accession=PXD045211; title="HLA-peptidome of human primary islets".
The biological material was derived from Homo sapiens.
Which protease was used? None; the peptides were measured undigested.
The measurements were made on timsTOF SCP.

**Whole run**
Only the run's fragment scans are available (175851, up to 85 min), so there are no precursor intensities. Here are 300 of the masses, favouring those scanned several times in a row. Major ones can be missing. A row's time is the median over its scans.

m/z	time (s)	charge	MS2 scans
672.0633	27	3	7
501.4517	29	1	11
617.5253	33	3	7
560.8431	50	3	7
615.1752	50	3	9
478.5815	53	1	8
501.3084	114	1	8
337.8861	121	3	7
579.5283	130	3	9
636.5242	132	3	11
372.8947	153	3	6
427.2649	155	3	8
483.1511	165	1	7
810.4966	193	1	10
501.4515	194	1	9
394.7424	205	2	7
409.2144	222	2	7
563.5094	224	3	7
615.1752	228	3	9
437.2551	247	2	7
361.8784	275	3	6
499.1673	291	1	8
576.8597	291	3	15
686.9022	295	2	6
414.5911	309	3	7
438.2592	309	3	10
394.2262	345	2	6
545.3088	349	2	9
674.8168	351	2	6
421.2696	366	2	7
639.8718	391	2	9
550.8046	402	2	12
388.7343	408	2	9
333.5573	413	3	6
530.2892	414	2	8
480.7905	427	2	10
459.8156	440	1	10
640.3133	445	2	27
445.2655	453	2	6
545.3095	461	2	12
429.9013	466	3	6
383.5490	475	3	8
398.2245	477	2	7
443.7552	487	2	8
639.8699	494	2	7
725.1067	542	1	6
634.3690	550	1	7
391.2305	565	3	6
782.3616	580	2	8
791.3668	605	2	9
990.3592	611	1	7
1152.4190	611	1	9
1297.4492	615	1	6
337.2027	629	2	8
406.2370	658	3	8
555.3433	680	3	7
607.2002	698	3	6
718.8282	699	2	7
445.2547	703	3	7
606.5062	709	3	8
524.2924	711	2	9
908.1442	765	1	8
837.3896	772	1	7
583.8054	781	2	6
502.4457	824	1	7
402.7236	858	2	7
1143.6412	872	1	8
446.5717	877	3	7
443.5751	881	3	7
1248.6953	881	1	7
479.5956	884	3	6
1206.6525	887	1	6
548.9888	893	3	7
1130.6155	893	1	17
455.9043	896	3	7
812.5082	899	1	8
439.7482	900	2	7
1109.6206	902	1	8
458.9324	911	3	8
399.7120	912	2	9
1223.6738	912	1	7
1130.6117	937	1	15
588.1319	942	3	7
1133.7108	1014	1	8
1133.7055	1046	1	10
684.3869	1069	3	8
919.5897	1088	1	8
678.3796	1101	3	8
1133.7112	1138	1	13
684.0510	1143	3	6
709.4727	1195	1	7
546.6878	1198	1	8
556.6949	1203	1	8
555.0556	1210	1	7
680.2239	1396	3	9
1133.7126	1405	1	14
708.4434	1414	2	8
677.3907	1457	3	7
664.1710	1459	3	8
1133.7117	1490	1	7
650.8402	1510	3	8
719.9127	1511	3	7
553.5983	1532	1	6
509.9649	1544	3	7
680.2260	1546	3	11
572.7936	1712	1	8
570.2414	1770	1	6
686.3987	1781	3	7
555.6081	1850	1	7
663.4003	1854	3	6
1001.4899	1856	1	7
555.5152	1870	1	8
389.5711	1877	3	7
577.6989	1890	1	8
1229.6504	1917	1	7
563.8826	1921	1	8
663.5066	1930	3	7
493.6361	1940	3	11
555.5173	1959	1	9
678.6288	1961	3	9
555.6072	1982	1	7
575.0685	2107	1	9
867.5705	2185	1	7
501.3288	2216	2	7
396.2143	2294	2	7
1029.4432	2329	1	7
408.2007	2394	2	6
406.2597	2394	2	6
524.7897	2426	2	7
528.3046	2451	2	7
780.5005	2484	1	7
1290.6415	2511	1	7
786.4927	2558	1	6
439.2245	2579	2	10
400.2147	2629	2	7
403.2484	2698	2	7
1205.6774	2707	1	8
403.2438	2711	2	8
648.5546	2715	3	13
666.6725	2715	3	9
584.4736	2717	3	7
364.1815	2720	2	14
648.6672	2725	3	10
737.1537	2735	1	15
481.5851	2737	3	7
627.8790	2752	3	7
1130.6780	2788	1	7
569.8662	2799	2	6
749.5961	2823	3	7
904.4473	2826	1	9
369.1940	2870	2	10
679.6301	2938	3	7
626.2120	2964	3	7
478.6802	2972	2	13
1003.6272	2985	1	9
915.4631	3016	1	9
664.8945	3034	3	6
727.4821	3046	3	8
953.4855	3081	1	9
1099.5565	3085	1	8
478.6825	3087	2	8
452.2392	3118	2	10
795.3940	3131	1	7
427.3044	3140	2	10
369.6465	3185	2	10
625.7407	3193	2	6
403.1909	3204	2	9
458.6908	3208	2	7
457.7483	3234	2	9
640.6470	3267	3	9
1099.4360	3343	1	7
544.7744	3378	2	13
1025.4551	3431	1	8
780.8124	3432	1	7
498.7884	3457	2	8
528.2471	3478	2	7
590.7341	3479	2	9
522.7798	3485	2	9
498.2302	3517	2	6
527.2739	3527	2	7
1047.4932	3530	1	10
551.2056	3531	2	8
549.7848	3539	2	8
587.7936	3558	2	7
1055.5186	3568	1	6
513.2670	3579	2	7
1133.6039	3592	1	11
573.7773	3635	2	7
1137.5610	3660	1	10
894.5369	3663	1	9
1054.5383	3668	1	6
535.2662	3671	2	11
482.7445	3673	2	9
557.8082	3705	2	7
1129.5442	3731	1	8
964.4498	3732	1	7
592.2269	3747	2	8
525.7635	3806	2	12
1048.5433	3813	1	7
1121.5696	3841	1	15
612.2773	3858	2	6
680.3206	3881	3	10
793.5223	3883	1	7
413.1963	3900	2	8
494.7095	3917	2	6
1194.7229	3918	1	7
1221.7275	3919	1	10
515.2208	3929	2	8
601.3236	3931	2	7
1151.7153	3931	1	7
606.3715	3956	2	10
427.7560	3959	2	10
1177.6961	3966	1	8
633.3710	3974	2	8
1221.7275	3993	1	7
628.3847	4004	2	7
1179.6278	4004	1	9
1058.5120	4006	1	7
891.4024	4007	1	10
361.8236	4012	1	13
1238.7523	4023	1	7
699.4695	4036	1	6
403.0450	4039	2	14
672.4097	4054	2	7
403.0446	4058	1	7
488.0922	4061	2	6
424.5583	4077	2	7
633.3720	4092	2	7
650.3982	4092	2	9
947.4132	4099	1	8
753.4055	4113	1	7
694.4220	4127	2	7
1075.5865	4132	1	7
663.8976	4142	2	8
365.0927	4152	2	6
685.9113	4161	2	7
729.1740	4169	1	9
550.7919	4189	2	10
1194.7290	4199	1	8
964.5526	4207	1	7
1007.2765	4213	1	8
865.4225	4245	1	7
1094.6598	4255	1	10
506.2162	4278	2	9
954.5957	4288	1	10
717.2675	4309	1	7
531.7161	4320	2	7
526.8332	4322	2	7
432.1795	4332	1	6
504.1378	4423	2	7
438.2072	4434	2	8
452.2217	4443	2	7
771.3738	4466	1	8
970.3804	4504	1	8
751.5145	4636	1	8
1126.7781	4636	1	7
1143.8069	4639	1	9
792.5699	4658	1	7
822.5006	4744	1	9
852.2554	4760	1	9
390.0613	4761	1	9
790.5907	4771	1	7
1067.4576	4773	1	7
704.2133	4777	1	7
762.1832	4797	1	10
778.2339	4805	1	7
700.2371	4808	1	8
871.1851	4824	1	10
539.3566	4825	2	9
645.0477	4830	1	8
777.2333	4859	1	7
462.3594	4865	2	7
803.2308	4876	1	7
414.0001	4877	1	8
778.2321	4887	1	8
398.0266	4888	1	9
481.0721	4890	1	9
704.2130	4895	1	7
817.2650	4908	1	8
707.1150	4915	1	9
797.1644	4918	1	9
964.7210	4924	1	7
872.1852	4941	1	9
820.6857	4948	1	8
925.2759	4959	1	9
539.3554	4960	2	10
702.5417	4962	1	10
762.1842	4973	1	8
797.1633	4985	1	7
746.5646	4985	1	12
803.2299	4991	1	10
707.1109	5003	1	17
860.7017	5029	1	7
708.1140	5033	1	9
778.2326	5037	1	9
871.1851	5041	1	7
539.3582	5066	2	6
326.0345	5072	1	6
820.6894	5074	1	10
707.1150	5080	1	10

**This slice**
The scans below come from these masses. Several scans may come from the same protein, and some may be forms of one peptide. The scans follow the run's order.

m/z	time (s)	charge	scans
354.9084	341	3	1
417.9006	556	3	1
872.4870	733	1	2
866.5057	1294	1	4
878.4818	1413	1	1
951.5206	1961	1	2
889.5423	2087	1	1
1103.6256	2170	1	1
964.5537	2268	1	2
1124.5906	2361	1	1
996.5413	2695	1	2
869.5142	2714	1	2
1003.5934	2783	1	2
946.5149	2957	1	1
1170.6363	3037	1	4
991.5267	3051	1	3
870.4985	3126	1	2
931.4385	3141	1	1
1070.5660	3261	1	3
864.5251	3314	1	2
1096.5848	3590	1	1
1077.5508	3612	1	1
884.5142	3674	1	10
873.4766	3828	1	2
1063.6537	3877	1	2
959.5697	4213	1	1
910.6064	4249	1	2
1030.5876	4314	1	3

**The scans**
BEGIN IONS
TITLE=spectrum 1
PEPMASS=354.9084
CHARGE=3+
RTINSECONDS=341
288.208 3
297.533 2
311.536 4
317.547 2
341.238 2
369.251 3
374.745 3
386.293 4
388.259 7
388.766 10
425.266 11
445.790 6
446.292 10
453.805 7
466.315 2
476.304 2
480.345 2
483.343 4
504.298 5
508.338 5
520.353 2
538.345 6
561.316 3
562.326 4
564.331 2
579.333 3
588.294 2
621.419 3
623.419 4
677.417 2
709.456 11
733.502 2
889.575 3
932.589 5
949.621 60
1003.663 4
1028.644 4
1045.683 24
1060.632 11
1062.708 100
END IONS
Assignment: RVLRIHRI
Estimated confidence: 90%
Peak assignments:
288.208	y2
425.266	y3
538.345	y4
453.805	y7^2+
369.251	b3
388.259	b6^2+
466.315	b7^2+
677.417	y5-17
889.575	y7-17
508.338	b4-17
621.419	b5-17
1062.708	parent

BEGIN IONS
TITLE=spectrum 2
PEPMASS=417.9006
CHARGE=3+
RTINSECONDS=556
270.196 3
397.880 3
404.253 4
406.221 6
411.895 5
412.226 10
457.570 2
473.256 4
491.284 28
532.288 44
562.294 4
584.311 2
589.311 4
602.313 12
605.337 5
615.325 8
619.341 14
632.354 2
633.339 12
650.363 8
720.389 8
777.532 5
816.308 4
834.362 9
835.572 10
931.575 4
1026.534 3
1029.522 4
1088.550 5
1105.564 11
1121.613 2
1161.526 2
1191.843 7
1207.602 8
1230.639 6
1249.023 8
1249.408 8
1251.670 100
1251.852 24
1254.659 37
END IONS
Assignment: RLFDTQSKEK
Estimated confidence: 99%
Peak assignments:
404.253	y3
491.284	y4
619.341	y5
720.389	y6
270.196	b2
532.288	b4
633.339	b5
1105.564	b9
602.313	y5-17
615.325	b5-18
1088.550	b9-17
605.337	a5
411.895	parent-18^3+
1251.670	parent

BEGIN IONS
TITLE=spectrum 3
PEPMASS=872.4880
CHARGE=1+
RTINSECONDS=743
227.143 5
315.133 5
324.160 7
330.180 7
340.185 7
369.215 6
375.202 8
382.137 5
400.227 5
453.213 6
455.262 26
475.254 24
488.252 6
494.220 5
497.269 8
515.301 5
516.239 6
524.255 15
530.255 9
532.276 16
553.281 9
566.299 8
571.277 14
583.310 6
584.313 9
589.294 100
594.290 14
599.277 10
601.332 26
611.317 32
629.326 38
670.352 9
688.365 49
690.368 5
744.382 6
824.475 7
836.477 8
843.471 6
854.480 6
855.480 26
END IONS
Assignment: ALVGGGSSPK
Estimated confidence: 99%
Peak assignments:
475.254	y5
532.276	y6
589.294	y7
688.365	y8
455.262	b6
629.326	b8
571.277	y7-18
670.352	y8-18
611.317	b8-18
601.332	a8
854.480	parent-18

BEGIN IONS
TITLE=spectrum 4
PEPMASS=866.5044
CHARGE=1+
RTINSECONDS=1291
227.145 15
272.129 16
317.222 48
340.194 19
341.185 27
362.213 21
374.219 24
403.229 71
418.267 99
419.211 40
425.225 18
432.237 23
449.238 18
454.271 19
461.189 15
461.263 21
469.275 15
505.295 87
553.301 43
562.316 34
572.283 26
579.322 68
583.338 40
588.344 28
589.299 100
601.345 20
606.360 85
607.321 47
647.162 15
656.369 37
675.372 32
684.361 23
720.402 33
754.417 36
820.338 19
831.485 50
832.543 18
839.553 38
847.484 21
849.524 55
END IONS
Assignment: LFTSTGLK
Estimated confidence: 99%
Peak assignments:
317.222	y3
418.267	y4
505.295	y5
606.360	y6
362.213	b3
449.238	b4
607.321	b6
720.402	b7
588.344	y6-18
589.299	b6-18
579.322	a6

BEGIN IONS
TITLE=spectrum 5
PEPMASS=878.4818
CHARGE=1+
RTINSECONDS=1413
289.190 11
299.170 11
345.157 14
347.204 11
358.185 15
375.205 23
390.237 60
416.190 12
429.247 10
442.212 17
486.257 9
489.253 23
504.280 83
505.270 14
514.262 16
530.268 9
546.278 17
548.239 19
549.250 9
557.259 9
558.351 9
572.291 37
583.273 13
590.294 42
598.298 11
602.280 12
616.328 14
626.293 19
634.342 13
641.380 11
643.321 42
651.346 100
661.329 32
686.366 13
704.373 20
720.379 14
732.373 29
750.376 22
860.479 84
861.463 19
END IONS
Assignment: NLFGGTAAK
Estimated confidence: 99%
Peak assignments:
289.190	y3
390.237	y4
504.280	y6
651.346	y7
375.205	b3
489.253	b5
590.294	b6
661.329	b7
732.373	b8
429.247	y5-18
486.257	y6-18
572.291	b6-18
643.321	b7-18
347.204	a3
704.373	a8
860.479	parent-18
861.463	parent-17

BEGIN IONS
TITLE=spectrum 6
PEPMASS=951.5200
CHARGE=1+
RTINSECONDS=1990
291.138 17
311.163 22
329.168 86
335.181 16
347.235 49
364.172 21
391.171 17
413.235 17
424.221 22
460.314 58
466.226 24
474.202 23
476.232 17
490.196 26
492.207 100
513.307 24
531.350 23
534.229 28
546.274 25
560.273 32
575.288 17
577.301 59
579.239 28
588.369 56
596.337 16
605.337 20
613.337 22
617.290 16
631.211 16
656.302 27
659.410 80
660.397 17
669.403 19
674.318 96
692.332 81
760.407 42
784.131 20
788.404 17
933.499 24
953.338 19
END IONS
Assignment: YEAGALSLK
Estimated confidence: 99%
Peak assignments:
347.235	y3
460.314	y4
531.350	y5
588.369	y6
659.410	y7
492.207	b5
692.332	b7
474.202	b5-18
674.318	b7-18
933.499	parent-18

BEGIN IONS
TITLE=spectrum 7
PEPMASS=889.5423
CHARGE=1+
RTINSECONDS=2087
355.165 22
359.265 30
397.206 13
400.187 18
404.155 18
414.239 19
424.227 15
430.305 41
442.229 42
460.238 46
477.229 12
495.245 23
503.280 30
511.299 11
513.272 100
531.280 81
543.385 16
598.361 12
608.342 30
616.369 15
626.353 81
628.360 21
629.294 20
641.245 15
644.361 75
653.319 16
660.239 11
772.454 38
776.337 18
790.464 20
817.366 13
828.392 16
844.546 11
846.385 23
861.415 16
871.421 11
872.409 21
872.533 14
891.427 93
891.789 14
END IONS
Assignment: SGTTIALKV
Estimated confidence: 99%
Peak assignments:
359.265	y3
430.305	y4
543.385	y5
460.238	b5
531.280	b6
644.361	b7
772.454	b8
442.229	b5-18
513.272	b6-18
626.353	b7-18
503.280	a6
616.369	a7

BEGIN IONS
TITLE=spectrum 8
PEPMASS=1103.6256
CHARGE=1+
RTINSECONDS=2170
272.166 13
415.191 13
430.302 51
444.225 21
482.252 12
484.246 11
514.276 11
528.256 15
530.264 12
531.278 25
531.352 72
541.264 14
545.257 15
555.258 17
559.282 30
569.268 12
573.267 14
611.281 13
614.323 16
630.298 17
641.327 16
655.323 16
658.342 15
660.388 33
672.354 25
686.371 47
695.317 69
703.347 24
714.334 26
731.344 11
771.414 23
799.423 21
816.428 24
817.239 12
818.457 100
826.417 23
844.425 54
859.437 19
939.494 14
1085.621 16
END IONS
Assignment: WVGTETGILK
Estimated confidence: 99%
Peak assignments:
430.302	y4
531.352	y5
660.388	y6
818.457	y8
444.225	b4
573.267	b5
731.344	b7
844.425	b8
555.258	b5-18
826.417	b8-18
939.494	b9-18
703.347	a7
816.428	a8
1085.621	parent-18
272.166	TGI internal

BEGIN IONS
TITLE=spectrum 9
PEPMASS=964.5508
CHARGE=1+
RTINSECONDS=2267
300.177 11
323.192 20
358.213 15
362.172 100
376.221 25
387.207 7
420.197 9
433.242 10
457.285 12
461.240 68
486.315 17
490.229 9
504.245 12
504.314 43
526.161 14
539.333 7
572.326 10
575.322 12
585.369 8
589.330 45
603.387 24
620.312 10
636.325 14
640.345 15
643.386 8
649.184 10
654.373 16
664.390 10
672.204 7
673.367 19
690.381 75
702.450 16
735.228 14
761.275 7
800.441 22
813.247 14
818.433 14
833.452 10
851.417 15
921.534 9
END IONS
Assignment: FDVVKTQK
Estimated confidence: 99%
Peak assignments:
376.221	y3
504.314	y4
603.387	y5
702.450	y6
362.172	b3
461.240	b4
589.330	b5
690.381	b6
818.433	b7
358.213	y3-18
585.369	y5-18
673.367	b6-17
800.441	b7-18
433.242	a4

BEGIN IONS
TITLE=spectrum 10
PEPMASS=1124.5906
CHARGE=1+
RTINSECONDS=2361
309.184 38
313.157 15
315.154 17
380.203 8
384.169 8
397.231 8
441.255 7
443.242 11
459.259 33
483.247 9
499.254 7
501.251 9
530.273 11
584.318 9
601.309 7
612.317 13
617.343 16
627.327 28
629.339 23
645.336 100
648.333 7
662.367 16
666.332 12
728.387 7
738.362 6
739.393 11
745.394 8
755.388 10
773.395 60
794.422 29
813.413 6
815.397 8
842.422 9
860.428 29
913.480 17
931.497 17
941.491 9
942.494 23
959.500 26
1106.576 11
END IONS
Assignment: TTQKWQSVF
Estimated confidence: 99%
Peak assignments:
666.332	y5
794.422	y6
459.259	b4
645.336	b5
773.395	b6
860.428	b7
959.500	b8
627.327	b5-18
755.388	b6-18
842.422	b7-18
941.491	b8-18
617.343	a5
745.394	a6
931.497	a8
1106.576	parent-18
443.242	QKW internal
501.251	WQSV internal
530.273	KWQS internal

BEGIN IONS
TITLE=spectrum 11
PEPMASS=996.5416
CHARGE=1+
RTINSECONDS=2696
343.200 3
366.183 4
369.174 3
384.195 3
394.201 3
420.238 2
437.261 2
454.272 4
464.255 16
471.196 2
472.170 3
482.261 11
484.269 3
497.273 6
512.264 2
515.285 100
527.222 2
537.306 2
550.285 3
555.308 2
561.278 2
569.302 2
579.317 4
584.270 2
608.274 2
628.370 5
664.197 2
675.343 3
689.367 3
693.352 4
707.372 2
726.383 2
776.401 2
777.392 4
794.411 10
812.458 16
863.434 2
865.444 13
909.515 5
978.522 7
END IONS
Assignment: SPPSLPGGTAI
Estimated confidence: 99%
Peak assignments:
515.285	y6
628.370	y7
812.458	y9
909.515	y10
369.174	b4
482.261	b5
579.317	b6
693.352	b8
794.411	b9
865.444	b10
343.200	y4-18
497.273	y6-18
464.255	b5-18
675.343	b8-18
776.401	b9-18
454.272	a5
978.522	parent-18
384.195	PGGTA internal

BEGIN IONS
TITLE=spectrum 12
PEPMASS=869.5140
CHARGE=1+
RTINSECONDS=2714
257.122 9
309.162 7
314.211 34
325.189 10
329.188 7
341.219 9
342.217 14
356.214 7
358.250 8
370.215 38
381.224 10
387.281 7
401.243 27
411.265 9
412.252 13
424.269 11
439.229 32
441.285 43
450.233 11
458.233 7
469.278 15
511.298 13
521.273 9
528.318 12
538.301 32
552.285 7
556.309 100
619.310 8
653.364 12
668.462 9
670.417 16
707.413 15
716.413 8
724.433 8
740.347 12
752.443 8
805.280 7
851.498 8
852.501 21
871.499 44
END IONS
Assignment: AQGLVSPVV
Estimated confidence: 99%
Peak assignments:
314.211	y3
401.243	y4
670.417	y7
257.122	b3
370.215	b4
469.278	b5
556.309	b6
653.364	b7
752.443	b8
538.301	b6-18
342.217	a4
441.285	a5
528.318	a6
724.433	a8
851.498	parent-18
852.501	parent-17

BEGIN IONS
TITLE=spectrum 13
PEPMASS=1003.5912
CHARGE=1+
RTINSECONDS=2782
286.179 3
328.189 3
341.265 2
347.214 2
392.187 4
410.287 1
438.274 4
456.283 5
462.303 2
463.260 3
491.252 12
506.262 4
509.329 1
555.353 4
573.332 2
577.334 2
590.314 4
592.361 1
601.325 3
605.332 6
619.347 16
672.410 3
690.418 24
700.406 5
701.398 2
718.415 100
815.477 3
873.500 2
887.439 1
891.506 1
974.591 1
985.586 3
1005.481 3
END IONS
Assignment: KVIDYVPGI
Estimated confidence: 99%
Peak assignments:
286.179	y3
341.265	b3
456.283	b4
619.347	b5
718.415	b6
815.477	b7
438.274	b4-18
601.325	b5-18
700.406	b6-18
701.398	b6-17
690.418	a6
985.586	parent-18
328.189	VID internal
392.187	IDY internal
491.252	VIDY internal

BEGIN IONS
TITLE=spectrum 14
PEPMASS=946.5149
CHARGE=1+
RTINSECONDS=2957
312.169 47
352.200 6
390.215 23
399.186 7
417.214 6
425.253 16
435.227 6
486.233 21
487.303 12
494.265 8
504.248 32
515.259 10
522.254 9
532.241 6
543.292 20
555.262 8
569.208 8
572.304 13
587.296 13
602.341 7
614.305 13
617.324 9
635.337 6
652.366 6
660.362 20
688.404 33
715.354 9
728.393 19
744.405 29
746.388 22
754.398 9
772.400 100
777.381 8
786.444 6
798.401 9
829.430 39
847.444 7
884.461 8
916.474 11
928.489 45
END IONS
Assignment: SLSSFLHGV
Estimated confidence: 99%
Peak assignments:
312.169	y3
425.253	y4
572.304	y5
746.388	y7
522.254	b5
635.337	b6
772.400	b7
829.430	b8
728.393	y7-18
504.248	b5-18
617.324	b6-18
754.398	b7-18
494.265	a5
744.405	a7
928.489	parent-18
435.227	LSSF internal

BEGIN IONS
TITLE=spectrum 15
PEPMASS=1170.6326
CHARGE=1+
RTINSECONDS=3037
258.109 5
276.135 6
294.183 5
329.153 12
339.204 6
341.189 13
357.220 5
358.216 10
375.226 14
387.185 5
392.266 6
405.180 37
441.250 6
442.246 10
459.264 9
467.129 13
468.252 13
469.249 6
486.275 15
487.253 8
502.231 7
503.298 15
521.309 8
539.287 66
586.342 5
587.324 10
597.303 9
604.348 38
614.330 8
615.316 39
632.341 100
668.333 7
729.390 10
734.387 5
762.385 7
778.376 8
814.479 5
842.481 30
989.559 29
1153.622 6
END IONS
Assignment: KVFQEPLFY
Estimated confidence: 99%
Peak assignments:
329.153	y2
442.246	y3
539.287	y4
668.333	y5
503.298	b4
632.341	b5
729.390	b6
842.481	b7
989.559	b8
778.376	y6-18
486.275	b4-17
614.330	b5-18
615.316	b5-17
604.348	a5
814.479	a7
1153.622	parent-17
258.109	QE internal
276.135	FQ internal
358.216	PLF internal
405.180	FQE internal
468.252	QEPL internal
487.253	EPLF internal
502.231	FQEP internal
469.249	QEPL internal isotope

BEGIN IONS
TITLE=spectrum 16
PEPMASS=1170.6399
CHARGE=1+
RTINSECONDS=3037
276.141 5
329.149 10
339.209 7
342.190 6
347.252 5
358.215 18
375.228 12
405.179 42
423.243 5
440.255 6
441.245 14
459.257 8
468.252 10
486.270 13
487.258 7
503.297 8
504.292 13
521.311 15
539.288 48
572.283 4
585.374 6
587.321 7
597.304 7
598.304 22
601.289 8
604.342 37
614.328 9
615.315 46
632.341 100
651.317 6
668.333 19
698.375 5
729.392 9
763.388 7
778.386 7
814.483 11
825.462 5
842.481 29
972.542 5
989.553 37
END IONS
Same precursor as scan 15 and at about the same time. Recurring here: that scan's b4, b5, b6, b7, b8, y2, y4 and y5.
Assignment: KVFQEPLFY
Estimated confidence: 99%
Peak assignments:
329.149	y2
539.288	y4
668.333	y5
503.297	b4
632.341	b5
729.392	b6
842.481	b7
989.553	b8
778.386	y6-18
486.270	b4-17
614.328	b5-18
615.315	b5-17
825.462	b7-17
347.252	a3
604.342	a5
814.483	a7
358.215	PLF internal
405.179	FQE internal
468.252	QEPL internal
487.258	EPLF internal

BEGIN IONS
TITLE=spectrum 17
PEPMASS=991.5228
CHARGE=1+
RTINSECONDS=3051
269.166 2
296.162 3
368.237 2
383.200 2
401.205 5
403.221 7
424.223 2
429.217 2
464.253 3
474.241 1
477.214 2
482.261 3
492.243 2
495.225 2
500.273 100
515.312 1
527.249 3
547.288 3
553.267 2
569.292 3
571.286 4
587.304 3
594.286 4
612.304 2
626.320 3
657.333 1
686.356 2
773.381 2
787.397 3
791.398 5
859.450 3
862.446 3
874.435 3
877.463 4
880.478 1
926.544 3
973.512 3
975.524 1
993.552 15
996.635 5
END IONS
Assignment: SLFGSPPTSV
Estimated confidence: 99%
Peak assignments:
403.221	y4
500.273	y5
587.304	y6
791.398	y8
492.243	b5
686.356	b7
787.397	b8
874.435	b9
482.261	y5-18
569.292	y6-18
626.320	y7-18
773.381	y8-18
474.241	b5-18
571.286	b6-18
464.253	a5
973.512	parent-18
296.162	PPT internal
383.200	SPPT internal

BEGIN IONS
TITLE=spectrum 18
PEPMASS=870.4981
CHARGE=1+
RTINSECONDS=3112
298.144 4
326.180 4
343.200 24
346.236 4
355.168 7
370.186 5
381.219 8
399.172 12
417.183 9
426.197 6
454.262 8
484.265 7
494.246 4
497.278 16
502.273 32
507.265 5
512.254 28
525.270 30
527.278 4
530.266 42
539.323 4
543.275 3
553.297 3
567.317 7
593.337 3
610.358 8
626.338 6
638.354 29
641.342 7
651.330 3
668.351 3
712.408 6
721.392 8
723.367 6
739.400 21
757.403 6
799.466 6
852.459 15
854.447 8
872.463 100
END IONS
Assignment: APAEGVLTL
Estimated confidence: 99%
Peak assignments:
346.236	y3
799.466	y8
426.197	b5
525.270	b6
638.354	b7
739.400	b8
507.265	b6-18
721.392	b8-18
497.278	a6
610.358	a7
298.144	PAE internal
355.168	PAEG internal
567.317	PAEGVL internal

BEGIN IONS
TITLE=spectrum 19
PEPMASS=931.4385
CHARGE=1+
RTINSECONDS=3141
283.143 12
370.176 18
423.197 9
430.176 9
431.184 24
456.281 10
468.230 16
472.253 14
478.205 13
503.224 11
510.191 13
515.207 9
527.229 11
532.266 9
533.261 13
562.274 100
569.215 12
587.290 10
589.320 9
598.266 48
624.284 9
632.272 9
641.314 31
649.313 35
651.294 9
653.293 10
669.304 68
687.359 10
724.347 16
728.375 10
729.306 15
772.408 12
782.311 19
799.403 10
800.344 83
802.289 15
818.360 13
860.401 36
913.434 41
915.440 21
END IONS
Assignment: APNSPMAML
Estimated confidence: 99%
Peak assignments:
562.274	y5
649.313	y6
860.401	y8
283.143	b3
370.176	b4
598.266	b6
669.304	b7
800.344	b8
651.294	b7-18
641.314	a7
913.434	parent-18
430.176	NSPM internal
431.184	PMAM internal
527.229	PNSPM internal

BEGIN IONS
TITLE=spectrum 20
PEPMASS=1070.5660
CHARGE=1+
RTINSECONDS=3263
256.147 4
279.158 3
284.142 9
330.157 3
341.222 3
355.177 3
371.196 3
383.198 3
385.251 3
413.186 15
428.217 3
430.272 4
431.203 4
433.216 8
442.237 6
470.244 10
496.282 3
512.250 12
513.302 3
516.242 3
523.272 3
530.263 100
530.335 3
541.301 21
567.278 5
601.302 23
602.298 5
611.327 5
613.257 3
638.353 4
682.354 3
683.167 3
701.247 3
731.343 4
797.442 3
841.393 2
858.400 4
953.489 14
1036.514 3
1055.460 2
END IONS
Assignment: VLQEAPWEV
Estimated confidence: 99%
Peak assignments:
433.216	y3
530.263	y4
601.302	y5
858.400	y7
341.222	b3
541.301	b5
638.353	b6
953.489	b8
512.250	y4-18
841.393	y7-17
513.302	a5
256.147	PW-28 internal
284.142	PW internal
355.177	APW internal
371.196	LQE internal
413.186	PWE internal
442.237	LQEA internal
602.298	y5 isotope

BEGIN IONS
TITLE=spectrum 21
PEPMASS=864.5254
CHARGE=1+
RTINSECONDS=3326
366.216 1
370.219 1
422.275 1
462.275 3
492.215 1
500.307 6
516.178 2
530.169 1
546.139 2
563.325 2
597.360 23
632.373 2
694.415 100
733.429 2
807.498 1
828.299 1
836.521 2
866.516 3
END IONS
Assignment: GLPPPGLTI
Estimated confidence: 80%
Next best: LGPPPGLLT (prob. 15%)
Peak assignments (best match):
500.307	y5
597.360	y6
694.415	y7
807.498	y8
462.275	b5
632.373	b7
733.429	b8
563.325	PPPGLT internal

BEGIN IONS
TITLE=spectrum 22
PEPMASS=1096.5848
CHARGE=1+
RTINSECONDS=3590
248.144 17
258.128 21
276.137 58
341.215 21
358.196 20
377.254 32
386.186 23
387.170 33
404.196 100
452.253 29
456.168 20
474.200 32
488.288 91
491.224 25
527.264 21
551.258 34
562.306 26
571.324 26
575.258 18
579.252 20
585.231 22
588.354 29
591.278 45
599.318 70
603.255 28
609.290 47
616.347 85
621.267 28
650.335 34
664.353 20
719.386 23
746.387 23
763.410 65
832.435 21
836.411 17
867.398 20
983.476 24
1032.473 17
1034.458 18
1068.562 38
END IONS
Assignment: VLFQQFSEV
Estimated confidence: 90%
Peak assignments:
609.290	y5
488.288	b4
616.347	b5
763.410	b6
591.278	y5-18
867.398	y7-17
599.318	b5-17
746.387	b6-17
832.435	b7-18
588.354	a5
404.196	FQQ internal
491.224	QQFS internal
551.258	FQQF internal

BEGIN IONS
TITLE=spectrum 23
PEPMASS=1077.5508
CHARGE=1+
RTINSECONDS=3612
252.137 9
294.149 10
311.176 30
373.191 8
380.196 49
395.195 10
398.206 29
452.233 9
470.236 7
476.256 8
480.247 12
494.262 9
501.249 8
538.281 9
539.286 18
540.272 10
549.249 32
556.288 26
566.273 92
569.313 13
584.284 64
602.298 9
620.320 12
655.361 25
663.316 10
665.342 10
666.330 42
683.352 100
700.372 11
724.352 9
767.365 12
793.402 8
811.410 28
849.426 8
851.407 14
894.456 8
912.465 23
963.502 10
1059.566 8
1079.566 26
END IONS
Assignment: NPVSWVQTF
Estimated confidence: 99%
Peak assignments:
395.195	y3
494.262	y4
767.365	y6
963.502	y8
311.176	b3
398.206	b4
584.284	b5
683.352	b6
811.410	b7
912.465	b8
476.256	y4-18
663.316	y5-17
849.426	y7-17
380.196	b4-18
566.273	b5-18
665.342	b6-18
666.330	b6-17
793.402	b7-18
894.456	b8-18
556.288	a5
655.361	a6
373.191	VSW internal
470.236	PVSW internal
501.249	SWVQ internal
569.313	PVSWV internal

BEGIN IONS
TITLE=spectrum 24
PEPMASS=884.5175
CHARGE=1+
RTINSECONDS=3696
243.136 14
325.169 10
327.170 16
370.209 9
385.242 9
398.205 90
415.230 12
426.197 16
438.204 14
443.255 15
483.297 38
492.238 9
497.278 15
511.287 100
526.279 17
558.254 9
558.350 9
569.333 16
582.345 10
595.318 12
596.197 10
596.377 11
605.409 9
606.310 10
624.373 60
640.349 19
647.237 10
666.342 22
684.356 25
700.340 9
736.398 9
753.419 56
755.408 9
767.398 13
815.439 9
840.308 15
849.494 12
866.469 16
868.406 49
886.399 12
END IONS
Assignment: SPAAAILEL
Estimated confidence: 90%
Peak assignments:
558.350	y5
327.170	b4
398.205	b5
511.287	b6
624.373	b7
753.419	b8
243.136	y2-18
370.209	a5
483.297	a6
596.377	a7

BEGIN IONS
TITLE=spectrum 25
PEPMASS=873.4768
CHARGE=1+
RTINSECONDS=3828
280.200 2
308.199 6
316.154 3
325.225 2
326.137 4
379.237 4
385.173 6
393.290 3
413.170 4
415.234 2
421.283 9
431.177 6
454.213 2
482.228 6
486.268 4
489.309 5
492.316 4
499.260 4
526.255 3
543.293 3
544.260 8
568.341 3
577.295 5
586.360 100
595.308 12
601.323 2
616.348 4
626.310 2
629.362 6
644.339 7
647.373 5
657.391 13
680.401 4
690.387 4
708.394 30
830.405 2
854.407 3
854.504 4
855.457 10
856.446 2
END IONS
Assignment: SEAPPLLF
Estimated confidence: 98%
Peak assignments:
489.309	y4
586.360	y5
657.391	y6
385.173	b4
482.228	b5
595.308	b6
708.394	b7
577.295	b6-18
690.387	b7-18
680.401	a7
855.457	parent-18
856.446	parent-17
308.199	PPL internal
379.237	APPL internal
421.283	PPLL internal

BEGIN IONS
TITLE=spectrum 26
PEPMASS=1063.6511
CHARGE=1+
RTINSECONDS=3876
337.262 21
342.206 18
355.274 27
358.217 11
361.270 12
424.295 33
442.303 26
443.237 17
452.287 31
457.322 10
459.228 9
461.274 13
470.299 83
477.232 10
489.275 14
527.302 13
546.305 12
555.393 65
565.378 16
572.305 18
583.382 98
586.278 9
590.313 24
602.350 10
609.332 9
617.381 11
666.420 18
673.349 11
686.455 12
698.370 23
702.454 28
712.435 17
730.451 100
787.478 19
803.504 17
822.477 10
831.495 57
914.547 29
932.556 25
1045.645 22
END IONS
Assignment: KIIDIFTTL
Estimated confidence: 99%
Peak assignments:
822.477	y7
355.274	b3
470.299	b4
583.382	b5
730.451	b6
831.495	b7
932.556	b8
452.287	b4-18
565.378	b5-18
712.435	b6-18
914.547	b8-18
442.303	a4
555.393	a5
702.454	a6
803.504	a7
1045.645	parent-18
342.206	IID internal
477.232	DIFT internal
489.275	IDIF internal

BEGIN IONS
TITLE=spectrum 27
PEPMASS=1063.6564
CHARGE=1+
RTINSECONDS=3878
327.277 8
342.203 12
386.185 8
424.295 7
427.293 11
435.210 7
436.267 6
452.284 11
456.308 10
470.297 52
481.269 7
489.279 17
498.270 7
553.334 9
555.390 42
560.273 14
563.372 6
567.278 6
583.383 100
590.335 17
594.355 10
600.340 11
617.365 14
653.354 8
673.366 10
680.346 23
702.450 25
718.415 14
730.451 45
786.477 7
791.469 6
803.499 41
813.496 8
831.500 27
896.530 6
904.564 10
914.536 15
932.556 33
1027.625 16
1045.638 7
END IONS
The same precursor as scan 26 and at about the same time. Shared peaks include that scan's b4, b5, b6, b7 and b8.
Assignment: KIIDIFTTL
Estimated confidence: 99%
Peak assignments:
481.269	y4
594.355	y5
470.297	b4
583.383	b5
730.451	b6
831.500	b7
932.556	b8
452.284	b4-18
813.496	b7-18
914.536	b8-18
327.277	a3
555.390	a5
702.450	a6
803.499	a7
904.564	a8
1045.638	parent-18
342.203	IID internal
489.279	IDIF internal

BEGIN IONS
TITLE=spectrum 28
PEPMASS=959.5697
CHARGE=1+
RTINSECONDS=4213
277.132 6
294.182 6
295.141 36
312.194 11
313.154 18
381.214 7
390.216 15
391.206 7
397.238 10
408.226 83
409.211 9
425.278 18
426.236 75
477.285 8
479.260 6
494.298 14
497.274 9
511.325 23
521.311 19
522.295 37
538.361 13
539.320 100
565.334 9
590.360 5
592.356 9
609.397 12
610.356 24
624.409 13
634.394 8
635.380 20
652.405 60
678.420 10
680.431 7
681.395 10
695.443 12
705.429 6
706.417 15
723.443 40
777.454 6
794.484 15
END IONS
Assignment: NPTLILAAF
Estimated confidence: 99%
Peak assignments:
313.154	b3
426.236	b4
539.320	b5
652.405	b6
723.443	b7
794.484	b8
408.226	b4-18
409.211	b4-17
521.311	b5-18
522.295	b5-17
634.394	b6-18
635.380	b6-17
705.429	b7-18
706.417	b7-17
777.454	b8-17
511.325	a5
624.409	a6
695.443	a7
294.182	PTL-18 internal
312.194	PTL internal
425.278	PTLI internal
538.361	PTLIL internal
609.397	PTLILA internal

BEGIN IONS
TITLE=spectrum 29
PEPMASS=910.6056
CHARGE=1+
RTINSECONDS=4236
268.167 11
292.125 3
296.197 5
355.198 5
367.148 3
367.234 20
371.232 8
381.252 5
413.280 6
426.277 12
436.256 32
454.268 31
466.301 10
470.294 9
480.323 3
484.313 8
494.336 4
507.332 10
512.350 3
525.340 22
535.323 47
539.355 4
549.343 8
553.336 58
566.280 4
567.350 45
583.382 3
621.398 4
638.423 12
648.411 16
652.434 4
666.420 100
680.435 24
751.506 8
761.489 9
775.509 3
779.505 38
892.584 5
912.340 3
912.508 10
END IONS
Assignment: VPVASVLLL
Estimated confidence: 99%
Peak assignments:
296.197	b3
367.234	b4
454.268	b5
553.336	b6
666.420	b7
779.505	b8
436.256	b5-18
535.323	b6-18
648.411	b7-18
761.489	b8-18
426.277	a5
525.340	a6
638.423	a7
751.506	a8
892.584	parent-18
268.167	PVA internal
355.198	PVAS internal
371.232	ASVL internal
413.280	SVLL internal
567.350	PVASVL internal

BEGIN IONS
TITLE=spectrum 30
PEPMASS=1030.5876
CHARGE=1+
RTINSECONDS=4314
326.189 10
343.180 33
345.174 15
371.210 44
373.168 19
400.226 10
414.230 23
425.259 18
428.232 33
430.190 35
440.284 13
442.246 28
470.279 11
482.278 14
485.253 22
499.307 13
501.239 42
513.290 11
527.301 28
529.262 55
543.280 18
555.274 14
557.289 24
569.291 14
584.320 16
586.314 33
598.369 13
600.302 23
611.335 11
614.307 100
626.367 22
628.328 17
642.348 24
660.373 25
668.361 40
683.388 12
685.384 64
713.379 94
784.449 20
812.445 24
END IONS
Assignment: ALWWGVVTV
Estimated confidence: 95%
Peak assignments:
660.373	y6
371.210	b3
557.289	b4
614.307	b5
713.379	b6
812.445	b7
586.314	a5
685.384	a6
784.449	a7
343.180	WGV internal
430.190	WWG internal
442.246	WGVV internal
529.262	WWGV internal
543.280	LWWG internal

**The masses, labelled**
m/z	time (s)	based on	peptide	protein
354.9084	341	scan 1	RVLRIHRI	WDR74
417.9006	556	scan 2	RLFDTQSKEK	WDR45
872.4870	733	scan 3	ALVGGGSSPK	WDR45
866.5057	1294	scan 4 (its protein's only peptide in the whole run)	LFTSTGLK	AKAP12 (rests on one peptide)
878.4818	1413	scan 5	NLFGGTAAK	WASHC2A (or a close relative)
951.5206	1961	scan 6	YEAGALSLK	ALS2
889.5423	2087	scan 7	SGTTIALKV	DIAPH1
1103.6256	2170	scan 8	WVGTETGILK	WDR74
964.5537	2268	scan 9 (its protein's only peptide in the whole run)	FDVVKTQK	SLC25A40 (rests on one peptide)
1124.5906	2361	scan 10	TTQKWQSVF	TIPARP
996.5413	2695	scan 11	SPPSLPGGTAI	DIAPH1
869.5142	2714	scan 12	AQGLVSPVV	UNC5CL
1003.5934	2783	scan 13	KVIDYVPGI	TIPARP
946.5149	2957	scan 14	SLSSFLHGV	ALS2
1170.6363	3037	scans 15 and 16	KVFQEPLFY	CTSL
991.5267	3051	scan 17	SLFGSPPTSV	WASHC2A (or a close relative)
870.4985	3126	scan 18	APAEGVLTL	EPS8L2
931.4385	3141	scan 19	APNSPMAML	MITF (or a close relative)
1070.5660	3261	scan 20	VLQEAPWEV	EPS8L2
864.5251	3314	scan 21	GLPPPGLTI (uncertain)	MITF, if the peptide is right
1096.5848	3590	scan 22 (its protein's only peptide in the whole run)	VLFQQFSEV	TTC27 (rests on one peptide)
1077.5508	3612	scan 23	NPVSWVQTF	DIAPH1
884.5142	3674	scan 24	SPAAAILEL	UNC5CL
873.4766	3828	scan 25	SEAPPLLF	WASHC2A (or a close relative)
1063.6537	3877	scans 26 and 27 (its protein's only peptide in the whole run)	KIIDIFTTL	DNAH5 (rests on one peptide)
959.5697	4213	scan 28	NPTLILAAF	CTSL
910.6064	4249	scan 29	VPVASVLLL	UNC5CL
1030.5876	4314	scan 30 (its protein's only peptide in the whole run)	ALWWGVVTV	KCNQ1 (rests on one peptide)

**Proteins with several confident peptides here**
- Scans 1 and 8: 2 peptides of WD repeat-containing protein 74 (WDR74, Q6RFH5). These scans cover residues 12-21 and 291-298 of its 385 residues.
- Scans 2 and 3: 2 peptides of WD repeat domain phosphoinositide-interacting protein 4 (WDR45, Q9Y484). These scans cover residues 64-73 and 218-227 of its 360 residues.
- Scans 5, 17 and 25: 3 peptides of WASH complex subunit 2A (WASHC2A, Q641Q2). These scans cover residues 581-589, 700-709 and 720-727 of its 1341 residues. Each could also come from a close relative.
- Scans 6 and 14: 2 peptides of Alsin (ALS2, Q96Q42). These scans cover residues 411-419 and 755-763 of its 1657 residues.
- Scans 7, 11 and 23: 3 peptides of Protein diaphanous homolog 1 (DIAPH1, O60610). These scans cover residues 175-183, 304-312 and 629-639 of its 1272 residues.
- Scans 10 and 13: 2 peptides of Protein mono-ADP-ribosyltransferase TIPARP (TIPARP, Q7Z3E1). These scans cover residues 180-188 and 274-282 of its 657 residues.
- Scans 12, 24 and 29: 3 peptides of UNC5C-like protein (UNC5CL, Q8IV45). These scans cover residues 19-27, 156-164 and 452-460 of its 518 residues.
- Scans 15, 16 and 28: 2 peptides of Procathepsin L (CTSL, P07711). These scans cover residues 2-10 and 104-112 of its 333 residues.
- Scans 18 and 20: 2 peptides of Epidermal growth factor receptor kinase substrate 8-like protein 2 (EPS8L2, Q9H6S3). These scans cover residues 296-304 and 429-437 of its 715 residues.